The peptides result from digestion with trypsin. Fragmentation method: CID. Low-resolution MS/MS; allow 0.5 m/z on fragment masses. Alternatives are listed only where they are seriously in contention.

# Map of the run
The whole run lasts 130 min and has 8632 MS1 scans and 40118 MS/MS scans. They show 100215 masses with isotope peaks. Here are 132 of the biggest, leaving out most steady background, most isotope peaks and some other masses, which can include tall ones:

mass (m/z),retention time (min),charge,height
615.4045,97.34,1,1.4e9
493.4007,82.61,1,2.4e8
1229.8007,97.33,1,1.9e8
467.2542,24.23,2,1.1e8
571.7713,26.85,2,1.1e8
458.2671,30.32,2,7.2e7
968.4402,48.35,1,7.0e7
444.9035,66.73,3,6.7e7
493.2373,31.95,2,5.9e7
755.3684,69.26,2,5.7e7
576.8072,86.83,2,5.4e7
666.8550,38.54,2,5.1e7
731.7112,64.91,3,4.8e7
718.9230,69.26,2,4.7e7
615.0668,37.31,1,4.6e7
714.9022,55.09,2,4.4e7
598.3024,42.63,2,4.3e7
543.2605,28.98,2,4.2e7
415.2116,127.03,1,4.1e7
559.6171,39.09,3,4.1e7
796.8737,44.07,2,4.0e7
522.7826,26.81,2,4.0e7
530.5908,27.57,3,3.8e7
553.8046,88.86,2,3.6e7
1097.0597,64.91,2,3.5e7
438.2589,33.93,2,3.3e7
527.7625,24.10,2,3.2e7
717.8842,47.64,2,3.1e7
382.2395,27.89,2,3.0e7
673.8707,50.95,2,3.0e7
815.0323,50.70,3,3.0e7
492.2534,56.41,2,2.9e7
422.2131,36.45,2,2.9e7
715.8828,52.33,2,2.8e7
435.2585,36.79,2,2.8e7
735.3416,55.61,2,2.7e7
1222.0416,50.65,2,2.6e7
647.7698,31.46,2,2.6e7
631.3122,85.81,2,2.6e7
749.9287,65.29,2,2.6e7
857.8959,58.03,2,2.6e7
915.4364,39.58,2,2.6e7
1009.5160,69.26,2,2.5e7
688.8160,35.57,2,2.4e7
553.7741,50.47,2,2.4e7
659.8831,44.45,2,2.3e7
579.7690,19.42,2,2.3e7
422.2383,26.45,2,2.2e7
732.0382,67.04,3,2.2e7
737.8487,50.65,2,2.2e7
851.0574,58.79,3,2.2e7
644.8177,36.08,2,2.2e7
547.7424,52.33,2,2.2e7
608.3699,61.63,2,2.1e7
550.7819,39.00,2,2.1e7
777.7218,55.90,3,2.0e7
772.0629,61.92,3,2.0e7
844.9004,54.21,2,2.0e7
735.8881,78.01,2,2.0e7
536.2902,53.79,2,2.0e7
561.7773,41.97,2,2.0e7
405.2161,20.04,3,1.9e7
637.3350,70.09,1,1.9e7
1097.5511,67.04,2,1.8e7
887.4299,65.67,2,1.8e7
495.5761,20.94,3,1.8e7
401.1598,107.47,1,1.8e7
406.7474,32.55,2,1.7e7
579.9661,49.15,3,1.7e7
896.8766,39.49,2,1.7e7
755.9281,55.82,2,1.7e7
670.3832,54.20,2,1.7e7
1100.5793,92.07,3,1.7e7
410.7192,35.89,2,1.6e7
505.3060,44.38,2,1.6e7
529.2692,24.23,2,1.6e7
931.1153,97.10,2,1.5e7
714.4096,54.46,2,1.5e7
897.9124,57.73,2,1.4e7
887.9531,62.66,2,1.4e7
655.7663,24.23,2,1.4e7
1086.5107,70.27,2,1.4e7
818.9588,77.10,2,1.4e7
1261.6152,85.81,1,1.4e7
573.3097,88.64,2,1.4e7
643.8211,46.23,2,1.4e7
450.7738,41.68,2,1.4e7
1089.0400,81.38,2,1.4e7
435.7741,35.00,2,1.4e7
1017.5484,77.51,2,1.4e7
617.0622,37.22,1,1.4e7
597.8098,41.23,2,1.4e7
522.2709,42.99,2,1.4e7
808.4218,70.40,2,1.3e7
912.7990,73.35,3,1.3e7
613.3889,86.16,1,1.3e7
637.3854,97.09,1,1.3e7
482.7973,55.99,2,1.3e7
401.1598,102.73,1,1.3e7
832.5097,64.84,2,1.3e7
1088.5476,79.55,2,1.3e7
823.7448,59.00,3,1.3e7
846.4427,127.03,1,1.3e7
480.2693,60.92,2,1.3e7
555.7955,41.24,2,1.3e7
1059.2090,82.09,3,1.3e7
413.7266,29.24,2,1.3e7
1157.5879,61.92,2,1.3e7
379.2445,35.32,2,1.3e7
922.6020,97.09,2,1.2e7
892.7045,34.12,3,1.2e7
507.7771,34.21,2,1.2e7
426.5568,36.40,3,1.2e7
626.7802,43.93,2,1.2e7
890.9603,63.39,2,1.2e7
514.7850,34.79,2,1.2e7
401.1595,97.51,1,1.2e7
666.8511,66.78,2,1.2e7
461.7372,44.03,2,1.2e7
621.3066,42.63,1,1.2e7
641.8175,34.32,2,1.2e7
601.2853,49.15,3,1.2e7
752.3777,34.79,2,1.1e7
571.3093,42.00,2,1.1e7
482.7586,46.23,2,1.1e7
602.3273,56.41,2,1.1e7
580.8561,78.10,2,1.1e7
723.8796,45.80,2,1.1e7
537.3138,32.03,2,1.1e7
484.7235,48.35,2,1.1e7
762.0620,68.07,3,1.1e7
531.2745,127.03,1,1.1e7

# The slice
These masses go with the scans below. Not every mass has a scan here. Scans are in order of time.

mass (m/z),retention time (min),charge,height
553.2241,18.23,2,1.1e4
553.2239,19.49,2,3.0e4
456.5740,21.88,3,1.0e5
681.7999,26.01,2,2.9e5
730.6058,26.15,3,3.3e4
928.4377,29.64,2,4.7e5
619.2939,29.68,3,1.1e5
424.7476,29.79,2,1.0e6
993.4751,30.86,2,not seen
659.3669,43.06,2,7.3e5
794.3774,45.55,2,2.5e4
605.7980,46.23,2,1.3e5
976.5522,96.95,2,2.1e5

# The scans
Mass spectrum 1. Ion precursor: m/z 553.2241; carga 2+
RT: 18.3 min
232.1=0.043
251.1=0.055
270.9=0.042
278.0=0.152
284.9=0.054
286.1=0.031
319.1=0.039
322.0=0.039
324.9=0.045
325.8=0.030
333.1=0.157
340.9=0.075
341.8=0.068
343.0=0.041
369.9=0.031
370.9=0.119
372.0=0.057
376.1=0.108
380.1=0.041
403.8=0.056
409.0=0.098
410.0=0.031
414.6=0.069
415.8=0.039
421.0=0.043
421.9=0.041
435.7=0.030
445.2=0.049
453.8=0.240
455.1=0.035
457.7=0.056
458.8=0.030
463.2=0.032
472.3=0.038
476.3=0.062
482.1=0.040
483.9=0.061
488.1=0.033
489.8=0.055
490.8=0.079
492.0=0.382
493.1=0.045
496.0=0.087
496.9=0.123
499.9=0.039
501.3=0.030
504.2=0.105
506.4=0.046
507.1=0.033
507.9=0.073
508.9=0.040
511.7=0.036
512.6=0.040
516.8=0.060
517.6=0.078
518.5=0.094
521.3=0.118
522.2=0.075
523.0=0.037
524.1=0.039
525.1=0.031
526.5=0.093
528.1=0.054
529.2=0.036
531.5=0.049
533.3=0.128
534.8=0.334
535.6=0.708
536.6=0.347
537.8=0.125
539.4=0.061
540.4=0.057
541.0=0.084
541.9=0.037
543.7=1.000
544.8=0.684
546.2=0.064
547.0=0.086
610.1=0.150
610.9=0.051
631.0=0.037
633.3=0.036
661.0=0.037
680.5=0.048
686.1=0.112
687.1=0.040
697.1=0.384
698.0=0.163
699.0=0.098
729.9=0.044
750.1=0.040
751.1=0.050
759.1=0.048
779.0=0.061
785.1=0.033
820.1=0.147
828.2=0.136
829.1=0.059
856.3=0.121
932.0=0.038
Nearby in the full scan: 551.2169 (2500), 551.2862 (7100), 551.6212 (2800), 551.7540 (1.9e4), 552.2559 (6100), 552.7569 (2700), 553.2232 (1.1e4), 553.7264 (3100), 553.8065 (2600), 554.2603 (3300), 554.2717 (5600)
Putative IDs:
1) GGYMSSM(+15.99)GSGR - 0.99
Ions assigned: y2+ = 232.1, y3+ = 319.1, y4+ = 376.1, y6+ = 610.1, y7+ = 697.1, y8+ = 828.2, b3+ = 278.0, b4+ = 409.0, b5+ = 496.0, b9-H2O+ = 856.3, b4+ 13C = 410.0, y6+ 13C = 610.9, y7+ 13C = 698.0, y8+ 13C = 829.1

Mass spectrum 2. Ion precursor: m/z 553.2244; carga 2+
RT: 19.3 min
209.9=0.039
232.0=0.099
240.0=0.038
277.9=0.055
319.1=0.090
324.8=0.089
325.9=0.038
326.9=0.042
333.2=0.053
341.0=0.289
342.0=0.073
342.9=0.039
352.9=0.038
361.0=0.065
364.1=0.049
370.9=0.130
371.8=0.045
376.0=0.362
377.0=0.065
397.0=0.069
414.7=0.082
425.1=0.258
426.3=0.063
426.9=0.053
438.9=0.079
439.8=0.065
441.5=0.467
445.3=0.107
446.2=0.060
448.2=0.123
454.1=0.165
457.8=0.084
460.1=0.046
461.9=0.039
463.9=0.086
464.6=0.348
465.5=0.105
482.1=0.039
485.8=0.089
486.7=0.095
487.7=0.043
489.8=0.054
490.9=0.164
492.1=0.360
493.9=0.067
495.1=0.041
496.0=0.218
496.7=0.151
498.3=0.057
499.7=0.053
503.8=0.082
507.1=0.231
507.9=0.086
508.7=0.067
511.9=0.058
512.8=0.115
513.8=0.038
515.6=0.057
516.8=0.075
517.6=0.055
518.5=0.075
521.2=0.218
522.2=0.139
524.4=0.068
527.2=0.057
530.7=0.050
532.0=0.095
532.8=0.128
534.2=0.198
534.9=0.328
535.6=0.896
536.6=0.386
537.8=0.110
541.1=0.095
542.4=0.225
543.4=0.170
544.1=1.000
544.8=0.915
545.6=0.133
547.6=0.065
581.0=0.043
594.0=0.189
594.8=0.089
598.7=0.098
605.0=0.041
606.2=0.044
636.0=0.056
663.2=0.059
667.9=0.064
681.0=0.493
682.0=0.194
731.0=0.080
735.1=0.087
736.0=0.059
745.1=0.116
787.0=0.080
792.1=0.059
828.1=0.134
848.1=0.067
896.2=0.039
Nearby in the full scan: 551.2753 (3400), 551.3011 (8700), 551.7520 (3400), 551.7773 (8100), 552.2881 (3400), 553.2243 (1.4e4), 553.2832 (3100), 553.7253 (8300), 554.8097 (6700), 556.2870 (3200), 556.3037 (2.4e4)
The same precursor as scan 1. A modification may sit on another residue here, which would move the fragments between the two sites. Recurring here: scan 1's b3+, y2+, y3+, y4+ and y8+.
Putative IDs:
1) GGYM(+15.99)SSMGSGR - 0.99
Ions assigned: y2+ = 232.0, y3+ = 319.1, y4+ = 376.0, y5+ = 507.1, y6+ = 594.0, y7+ = 681.0, y7++ = 341.0, y8+ = 828.1, y8++ = 414.7, y9++ = 496.0, b3+ = 277.9, b4+ = 425.1, b5+ = 511.9, b8+ = 787.0, y7-H2O+ = 663.2, b5-H2O+ = 493.9, b6-H2O+ = 581.0, a4+ = 397.0, precursor-H2O++ = 544.1, y4+ 13C = 377.0, b4+ 13C = 426.3, y5+ 13C = 507.9, y6+ 13C = 594.8, y7+ 13C = 682.0

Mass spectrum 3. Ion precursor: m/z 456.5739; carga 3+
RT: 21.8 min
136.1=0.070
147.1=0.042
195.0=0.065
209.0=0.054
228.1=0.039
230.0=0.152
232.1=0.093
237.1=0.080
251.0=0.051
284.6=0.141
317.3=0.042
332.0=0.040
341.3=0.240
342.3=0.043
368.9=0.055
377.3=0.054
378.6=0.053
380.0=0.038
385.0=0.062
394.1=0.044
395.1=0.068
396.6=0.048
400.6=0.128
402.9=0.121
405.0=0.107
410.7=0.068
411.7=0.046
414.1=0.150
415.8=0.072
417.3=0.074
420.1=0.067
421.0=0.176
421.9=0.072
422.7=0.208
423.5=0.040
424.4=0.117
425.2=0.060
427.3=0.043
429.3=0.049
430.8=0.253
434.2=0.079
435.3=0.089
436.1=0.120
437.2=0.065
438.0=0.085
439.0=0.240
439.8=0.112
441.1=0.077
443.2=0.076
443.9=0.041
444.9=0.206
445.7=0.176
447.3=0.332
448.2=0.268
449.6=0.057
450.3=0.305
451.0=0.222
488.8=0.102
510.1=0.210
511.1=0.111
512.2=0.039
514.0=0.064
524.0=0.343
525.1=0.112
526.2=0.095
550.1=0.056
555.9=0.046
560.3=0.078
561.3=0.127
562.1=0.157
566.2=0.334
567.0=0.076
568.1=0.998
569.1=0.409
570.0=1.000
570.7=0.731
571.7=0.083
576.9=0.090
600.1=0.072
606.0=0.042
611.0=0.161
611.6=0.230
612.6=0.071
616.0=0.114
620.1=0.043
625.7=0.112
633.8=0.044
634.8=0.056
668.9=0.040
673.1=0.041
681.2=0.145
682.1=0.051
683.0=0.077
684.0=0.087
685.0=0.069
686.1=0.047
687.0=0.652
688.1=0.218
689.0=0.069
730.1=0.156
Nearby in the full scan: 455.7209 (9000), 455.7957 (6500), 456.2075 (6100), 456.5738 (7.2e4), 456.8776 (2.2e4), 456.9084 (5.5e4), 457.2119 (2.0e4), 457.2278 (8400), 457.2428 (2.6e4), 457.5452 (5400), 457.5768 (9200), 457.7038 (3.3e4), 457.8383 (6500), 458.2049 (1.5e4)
Putative IDs:
1) HVTGEYIGGHAVK - 0.50
2) HVTGEYLGGHAVK - 0.50
Ions assigned for the first candidate: y1+ = 147.1, y6+ = 568.1, y6++ = 284.6, y7+ = 681.2, y7++ = 341.3, y8++ = 422.7, y11++ = 566.2, y12++ = 616.0, b2+ = 237.1, b4+ = 395.1, b5+ = 524.0, b6+ = 687.0, b7++ = 400.6, y4-H2O+ = 436.1, a2+ = 209.0, precursor-H2O+++ = 450.3, b5+ 13C = 525.1, y6+ 13C = 569.1, y7+ 13C = 682.1, b6+ 13C = 688.1

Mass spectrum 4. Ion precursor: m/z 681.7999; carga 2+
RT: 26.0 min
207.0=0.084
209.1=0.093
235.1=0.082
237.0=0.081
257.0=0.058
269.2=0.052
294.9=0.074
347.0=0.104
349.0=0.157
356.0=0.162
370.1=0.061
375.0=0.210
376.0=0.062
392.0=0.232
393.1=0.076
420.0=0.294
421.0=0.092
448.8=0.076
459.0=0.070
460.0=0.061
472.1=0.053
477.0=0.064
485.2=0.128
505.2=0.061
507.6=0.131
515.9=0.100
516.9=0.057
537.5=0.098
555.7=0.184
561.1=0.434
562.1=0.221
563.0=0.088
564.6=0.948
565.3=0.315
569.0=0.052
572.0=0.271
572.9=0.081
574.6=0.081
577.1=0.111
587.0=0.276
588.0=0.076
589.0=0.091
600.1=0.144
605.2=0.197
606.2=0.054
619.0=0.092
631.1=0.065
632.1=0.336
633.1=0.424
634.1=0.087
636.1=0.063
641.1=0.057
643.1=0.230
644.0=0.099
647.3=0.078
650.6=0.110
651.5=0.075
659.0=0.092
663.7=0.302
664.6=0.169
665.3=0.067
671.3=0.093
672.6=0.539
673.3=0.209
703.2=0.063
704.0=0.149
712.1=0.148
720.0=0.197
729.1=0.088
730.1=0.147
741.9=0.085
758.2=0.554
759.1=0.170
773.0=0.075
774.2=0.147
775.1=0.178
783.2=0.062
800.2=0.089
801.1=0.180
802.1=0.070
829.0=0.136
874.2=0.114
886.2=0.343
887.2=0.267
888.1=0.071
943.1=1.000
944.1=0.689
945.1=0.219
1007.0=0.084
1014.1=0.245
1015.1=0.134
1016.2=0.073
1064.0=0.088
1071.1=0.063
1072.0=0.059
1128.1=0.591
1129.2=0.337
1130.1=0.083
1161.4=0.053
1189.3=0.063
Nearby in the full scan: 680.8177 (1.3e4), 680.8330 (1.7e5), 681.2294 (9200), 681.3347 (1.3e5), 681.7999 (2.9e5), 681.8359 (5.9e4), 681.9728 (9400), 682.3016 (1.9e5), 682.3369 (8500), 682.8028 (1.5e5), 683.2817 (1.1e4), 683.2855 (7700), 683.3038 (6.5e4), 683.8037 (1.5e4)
Putative IDs:
1) YAGGAGGADASESLH - 0.99
Ions assigned: y3+ = 356.0, y4+ = 485.2, y5+ = 572.0, y6+ = 643.1, y7+ = 758.2, y8+ = 829.0, y9+ = 886.2, y10+ = 943.1, y10++ = 472.1, y11+ = 1014.1, y11++ = 507.6, y12+ = 1071.1, y13+ = 1128.1, y13++ = 564.6, y14++ = 600.1, b2+ = 235.1, b4+ = 349.0, b5+ = 420.0, b6+ = 477.0, b8+ = 605.2, b9+ = 720.0, b12+ = 1007.0, b6-H2O+ = 459.0, b7-H2O+ = 515.9, b8-H2O+ = 587.0, b10-H2O+ = 773.0, b14-H2O+ = 1189.3, a2+ = 207.0, a5+ = 392.0, precursor-H2O++ = 672.6, b5+ 13C = 421.0, y5+ 13C = 572.9, b8-H2O+ 13C = 588.0, b8+ 13C = 606.2, y6+ 13C = 644.0, y7+ 13C = 759.1, y10+ 13C = 944.1, y11+ 13C = 1015.1, y13+ 13C = 1129.2

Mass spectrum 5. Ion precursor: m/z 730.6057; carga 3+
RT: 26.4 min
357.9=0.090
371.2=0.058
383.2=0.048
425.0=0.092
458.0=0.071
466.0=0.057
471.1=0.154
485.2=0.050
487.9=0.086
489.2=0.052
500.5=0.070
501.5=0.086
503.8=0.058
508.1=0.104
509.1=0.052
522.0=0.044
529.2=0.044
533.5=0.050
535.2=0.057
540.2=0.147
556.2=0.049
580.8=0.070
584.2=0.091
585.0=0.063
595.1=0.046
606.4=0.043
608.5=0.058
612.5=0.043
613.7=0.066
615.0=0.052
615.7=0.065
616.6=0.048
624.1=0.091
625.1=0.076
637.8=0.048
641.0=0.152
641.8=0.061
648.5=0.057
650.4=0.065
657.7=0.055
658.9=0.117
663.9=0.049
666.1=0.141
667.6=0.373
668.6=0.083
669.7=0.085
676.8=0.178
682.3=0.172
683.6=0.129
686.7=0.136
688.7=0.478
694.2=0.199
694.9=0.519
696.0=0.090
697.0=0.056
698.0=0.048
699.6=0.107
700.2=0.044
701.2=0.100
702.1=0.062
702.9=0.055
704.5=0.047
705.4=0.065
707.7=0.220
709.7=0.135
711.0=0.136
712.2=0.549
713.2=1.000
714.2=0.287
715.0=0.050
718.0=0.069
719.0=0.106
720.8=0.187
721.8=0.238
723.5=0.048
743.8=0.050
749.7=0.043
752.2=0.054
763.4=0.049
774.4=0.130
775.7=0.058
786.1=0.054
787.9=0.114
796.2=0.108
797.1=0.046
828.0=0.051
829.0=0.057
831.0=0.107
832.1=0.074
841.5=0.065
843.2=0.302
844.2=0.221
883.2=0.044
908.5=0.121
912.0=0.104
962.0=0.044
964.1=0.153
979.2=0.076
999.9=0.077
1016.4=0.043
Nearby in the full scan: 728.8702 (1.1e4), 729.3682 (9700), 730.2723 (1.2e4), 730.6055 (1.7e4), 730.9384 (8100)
Putative IDs:
1) YTC(+57.02)C(+57.02)AGYM(+15.99)PC(+57.02)SGRC(+57.02)GESR picked at isotope +2 - 0.80
Ions assigned: y8+ = 908.5, b3+ = 425.0, b6+ = 713.2, b10++ = 641.0, b16++ = 964.1, b6+ 13C = 714.2

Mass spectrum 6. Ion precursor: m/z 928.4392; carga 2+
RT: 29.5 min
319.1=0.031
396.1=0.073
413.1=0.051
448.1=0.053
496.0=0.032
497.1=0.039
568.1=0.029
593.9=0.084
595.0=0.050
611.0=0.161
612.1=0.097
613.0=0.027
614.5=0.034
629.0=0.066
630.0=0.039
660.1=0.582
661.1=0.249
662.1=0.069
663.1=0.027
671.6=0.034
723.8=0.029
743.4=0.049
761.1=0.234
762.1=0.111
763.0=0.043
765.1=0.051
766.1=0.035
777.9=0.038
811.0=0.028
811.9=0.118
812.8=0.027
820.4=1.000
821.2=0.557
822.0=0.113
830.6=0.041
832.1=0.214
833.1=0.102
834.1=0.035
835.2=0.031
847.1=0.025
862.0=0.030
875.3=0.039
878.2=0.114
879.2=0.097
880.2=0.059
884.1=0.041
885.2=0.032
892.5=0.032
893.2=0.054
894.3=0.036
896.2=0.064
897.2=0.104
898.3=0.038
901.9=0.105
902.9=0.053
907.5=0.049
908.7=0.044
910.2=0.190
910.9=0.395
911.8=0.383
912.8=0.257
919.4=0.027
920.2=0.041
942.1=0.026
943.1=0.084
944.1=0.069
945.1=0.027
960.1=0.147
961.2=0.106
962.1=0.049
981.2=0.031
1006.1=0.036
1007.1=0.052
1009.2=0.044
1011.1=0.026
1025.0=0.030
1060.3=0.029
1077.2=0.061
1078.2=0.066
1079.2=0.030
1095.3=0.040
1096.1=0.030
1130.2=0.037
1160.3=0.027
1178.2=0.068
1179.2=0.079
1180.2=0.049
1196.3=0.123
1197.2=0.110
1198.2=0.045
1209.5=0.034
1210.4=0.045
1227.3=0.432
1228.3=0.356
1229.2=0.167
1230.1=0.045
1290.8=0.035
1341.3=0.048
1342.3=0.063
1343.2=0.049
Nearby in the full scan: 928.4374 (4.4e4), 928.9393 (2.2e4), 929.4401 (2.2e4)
Putative IDs:
1) ESPSNNPGLQATPDEATK - 0.99
Ions assigned: y4+ = 448.1, y6+ = 660.1, y7+ = 761.1, y8+ = 832.1, y9+ = 960.1, y12+ = 1227.3, y13+ = 1341.3, y16++ = 820.4, b6+ = 629.0, b9+ = 896.2, b11+ = 1095.3, b12+ = 1196.3, y9-NH3+ = 943.1, y12-NH3+ = 1210.4, b6-H2O+ = 611.0, b8-H2O+ = 765.1, b9-H2O+ = 878.2, b11-H2O+ = 1077.2, b11-NH3+ = 1078.2, b12-NH3+ = 1179.2, y6+ 13C = 661.1, y7+ 13C = 762.1, y8+ 13C = 833.1, y9+ 13C = 961.2, b11-NH3+ 13C = 1079.2, b11+ 13C = 1096.1, b12-NH3+ 13C = 1180.2, b12+ 13C = 1197.2, y12+ 13C = 1228.3

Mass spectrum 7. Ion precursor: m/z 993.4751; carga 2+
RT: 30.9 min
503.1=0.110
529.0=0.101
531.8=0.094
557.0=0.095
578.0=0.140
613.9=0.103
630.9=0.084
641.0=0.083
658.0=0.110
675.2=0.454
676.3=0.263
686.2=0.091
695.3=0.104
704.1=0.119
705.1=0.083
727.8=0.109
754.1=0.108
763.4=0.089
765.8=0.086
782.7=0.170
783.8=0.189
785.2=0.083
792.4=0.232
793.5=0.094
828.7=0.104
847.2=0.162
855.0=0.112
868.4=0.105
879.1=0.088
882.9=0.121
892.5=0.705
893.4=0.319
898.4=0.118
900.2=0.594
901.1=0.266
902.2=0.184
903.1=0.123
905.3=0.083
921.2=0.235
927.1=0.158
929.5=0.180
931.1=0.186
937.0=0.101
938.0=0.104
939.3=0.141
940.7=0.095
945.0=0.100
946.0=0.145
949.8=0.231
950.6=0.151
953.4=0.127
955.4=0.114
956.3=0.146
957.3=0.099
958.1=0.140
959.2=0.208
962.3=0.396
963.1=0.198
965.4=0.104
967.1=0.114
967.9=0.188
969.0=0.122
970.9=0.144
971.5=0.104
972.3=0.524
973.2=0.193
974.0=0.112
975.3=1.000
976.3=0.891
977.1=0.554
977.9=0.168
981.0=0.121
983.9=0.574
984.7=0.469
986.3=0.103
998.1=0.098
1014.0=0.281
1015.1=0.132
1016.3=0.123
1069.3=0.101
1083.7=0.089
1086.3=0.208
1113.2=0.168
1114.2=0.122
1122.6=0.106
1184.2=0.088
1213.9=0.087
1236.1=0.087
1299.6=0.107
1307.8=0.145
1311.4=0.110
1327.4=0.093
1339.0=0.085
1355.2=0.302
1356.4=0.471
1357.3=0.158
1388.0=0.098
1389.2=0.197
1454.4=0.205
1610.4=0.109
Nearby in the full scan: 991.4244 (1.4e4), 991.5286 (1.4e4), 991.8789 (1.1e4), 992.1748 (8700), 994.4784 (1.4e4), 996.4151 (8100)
Putative IDs:
1) SDSLEVGNAVNPKPSDNDK - 0.99
Ions assigned: y5+ = 578.0, y6+ = 675.2, y8+ = 900.2, y10+ = 1113.2, y13+ = 1355.2, y14+ = 1454.4, y14++ = 727.8, y15++ = 792.4, y17++ = 892.5, b5+ = 531.8, b6+ = 630.9, b10+ = 972.3, b11+ = 1086.3, b13+ = 1311.4, y6-NH3+ = 658.0, b11-NH3+ = 1069.3, b8-NH3+ or y7-H2O+ = 785.2, y6+ 13C = 676.3, y8+ 13C = 901.1, b10+ 13C = 973.2, y10+ 13C = 1114.2

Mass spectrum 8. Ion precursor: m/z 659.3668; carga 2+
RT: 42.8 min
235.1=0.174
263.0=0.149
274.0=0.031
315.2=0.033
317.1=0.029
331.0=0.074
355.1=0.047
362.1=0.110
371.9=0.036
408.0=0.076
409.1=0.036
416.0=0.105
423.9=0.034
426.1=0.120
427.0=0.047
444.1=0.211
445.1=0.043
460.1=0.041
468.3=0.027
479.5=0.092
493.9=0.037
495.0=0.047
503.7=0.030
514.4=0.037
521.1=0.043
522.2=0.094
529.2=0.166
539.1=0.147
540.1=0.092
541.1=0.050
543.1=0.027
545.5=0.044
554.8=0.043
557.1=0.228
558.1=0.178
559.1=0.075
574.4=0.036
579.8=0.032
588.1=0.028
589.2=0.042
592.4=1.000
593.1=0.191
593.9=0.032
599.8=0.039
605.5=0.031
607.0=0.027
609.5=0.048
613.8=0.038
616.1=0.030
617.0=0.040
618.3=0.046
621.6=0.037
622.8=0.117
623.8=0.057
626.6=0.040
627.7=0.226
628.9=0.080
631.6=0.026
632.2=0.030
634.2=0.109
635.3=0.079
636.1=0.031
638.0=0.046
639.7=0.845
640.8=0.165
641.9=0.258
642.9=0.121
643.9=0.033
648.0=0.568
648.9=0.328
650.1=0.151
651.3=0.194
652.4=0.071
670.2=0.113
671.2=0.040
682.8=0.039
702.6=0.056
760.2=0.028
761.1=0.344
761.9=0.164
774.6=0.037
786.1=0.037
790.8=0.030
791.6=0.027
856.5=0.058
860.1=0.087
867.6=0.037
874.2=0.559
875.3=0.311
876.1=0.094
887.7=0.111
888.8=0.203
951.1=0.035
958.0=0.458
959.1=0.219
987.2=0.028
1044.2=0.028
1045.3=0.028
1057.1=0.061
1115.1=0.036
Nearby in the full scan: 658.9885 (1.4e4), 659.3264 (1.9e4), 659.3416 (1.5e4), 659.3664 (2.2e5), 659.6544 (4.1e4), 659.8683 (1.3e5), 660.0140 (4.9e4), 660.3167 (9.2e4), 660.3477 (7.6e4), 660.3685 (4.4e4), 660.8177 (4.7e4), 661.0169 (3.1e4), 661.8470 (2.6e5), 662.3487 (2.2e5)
Putative IDs: not identified

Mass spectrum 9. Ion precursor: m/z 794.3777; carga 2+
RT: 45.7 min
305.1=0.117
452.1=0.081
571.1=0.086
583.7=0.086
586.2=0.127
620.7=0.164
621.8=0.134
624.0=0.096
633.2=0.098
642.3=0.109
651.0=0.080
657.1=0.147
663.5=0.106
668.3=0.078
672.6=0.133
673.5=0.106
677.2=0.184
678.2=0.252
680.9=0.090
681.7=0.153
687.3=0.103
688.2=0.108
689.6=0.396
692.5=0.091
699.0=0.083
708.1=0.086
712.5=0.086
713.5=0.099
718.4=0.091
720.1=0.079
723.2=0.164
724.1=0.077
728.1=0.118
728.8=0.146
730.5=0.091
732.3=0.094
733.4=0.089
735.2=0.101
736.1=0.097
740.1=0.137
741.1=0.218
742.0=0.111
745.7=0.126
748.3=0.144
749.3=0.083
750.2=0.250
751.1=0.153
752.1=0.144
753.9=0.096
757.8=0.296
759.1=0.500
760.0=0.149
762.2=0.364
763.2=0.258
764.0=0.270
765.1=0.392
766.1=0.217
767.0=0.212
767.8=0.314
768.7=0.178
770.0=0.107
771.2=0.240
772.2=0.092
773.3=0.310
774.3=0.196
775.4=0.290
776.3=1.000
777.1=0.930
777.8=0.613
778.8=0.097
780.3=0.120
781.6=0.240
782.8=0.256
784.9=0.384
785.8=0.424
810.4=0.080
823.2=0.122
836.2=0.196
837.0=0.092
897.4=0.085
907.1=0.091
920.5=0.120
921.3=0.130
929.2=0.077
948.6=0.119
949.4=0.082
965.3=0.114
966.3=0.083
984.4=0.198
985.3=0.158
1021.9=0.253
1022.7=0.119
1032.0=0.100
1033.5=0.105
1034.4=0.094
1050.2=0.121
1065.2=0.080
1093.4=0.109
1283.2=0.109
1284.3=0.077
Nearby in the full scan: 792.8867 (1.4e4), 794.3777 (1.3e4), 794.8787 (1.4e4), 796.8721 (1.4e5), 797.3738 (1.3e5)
Putative IDs:
1) SFLM(+15.99)EQAGGQAFTGK - 0.99
Ions assigned: y3+ = 305.1, y4+ = 452.1, y8+ = 765.1, y11+ = 1093.4, y13-H2O++ = 668.3, b6-NH3+ = 735.2, b9-NH3+ = 920.5, precursor-H2O++ = 785.8, y8+ 13C = 766.1

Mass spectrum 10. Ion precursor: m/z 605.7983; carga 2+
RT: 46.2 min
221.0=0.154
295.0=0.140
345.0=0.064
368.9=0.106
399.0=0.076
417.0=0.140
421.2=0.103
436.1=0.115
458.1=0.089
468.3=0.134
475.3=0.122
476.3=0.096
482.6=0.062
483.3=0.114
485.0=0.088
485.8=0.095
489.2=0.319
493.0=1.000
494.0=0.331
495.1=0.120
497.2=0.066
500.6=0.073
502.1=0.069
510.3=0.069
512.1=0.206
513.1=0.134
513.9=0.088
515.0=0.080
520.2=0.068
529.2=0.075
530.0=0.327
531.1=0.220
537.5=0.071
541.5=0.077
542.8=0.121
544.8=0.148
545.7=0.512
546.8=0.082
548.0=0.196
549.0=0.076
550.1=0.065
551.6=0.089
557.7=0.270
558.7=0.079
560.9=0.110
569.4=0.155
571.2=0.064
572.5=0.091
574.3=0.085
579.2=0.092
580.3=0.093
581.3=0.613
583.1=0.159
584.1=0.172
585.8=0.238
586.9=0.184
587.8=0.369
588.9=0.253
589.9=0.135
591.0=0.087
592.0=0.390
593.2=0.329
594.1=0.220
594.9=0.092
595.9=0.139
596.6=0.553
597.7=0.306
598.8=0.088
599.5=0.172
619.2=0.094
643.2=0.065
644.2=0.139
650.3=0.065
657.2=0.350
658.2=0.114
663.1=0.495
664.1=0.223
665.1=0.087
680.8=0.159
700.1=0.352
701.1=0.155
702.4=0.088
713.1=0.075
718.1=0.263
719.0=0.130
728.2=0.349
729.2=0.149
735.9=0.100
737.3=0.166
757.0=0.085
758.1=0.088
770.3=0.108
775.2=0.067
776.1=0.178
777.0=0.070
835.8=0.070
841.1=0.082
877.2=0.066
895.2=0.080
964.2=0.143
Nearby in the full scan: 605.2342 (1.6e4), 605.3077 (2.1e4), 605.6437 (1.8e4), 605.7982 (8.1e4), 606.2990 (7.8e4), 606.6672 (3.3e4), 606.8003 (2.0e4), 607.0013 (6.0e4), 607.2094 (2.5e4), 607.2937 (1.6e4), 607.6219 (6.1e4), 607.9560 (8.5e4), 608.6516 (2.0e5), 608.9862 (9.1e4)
Putative IDs:
1) EGFTLAVGC(+57.02)TR - 0.99
Ions assigned: y3+ = 436.1, y4+ = 493.0, y5+ = 592.0, y6+ = 663.1, y7+ = 776.1, y8+ = 877.2, b5+ = 548.0, b6+ = 619.2, b7+ = 718.1, b8+ = 775.2, b4-H2O+ = 417.0, b5-H2O+ = 530.0, precursor-H2O++ = 596.6, y4+ 13C = 494.0, b5+ 13C = 549.0, y6+ 13C = 664.1, b7+ 13C = 719.0, y7+ 13C = 777.0

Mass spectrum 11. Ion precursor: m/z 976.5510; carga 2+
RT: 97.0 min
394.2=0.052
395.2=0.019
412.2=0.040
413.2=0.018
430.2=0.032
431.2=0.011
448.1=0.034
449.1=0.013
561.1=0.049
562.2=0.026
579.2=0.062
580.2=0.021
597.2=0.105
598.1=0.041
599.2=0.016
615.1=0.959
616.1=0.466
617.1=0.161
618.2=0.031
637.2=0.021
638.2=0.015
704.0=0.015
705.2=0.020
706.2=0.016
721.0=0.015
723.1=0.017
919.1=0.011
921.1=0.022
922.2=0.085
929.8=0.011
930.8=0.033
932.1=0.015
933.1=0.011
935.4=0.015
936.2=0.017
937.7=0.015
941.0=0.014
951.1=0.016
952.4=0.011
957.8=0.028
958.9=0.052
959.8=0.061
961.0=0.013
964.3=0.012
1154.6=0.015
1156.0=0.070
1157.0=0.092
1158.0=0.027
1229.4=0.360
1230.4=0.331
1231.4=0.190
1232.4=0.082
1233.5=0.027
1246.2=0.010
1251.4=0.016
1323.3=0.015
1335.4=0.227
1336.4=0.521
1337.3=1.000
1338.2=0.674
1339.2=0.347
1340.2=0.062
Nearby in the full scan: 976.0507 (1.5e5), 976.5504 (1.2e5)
Putative IDs: not identified

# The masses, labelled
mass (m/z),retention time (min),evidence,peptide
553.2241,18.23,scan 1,GGYMSSM(+15.99)GSGR
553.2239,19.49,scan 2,GGYM(+15.99)SSMGSGR
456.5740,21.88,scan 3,HVTGEYIGGHAVK (I or L uncertain)
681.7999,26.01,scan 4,YAGGAGGADASESLH
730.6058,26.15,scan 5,YTC(+57.02)C(+57.02)AGYM(+15.99)PC(+57.02)SGRC(+57.02)GESR picked at isotope +2 (uncertain)
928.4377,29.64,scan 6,ESPSNNPGLQATPDEATK
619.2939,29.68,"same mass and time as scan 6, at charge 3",ESPSNNPGLQATPDEATK
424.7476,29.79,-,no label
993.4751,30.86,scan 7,SDSLEVGNAVNPKPSDNDK
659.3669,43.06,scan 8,no label
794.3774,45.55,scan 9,SFLM(+15.99)EQAGGQAFTGK
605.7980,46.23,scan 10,EGFTLAVGC(+57.02)TR
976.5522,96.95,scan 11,no label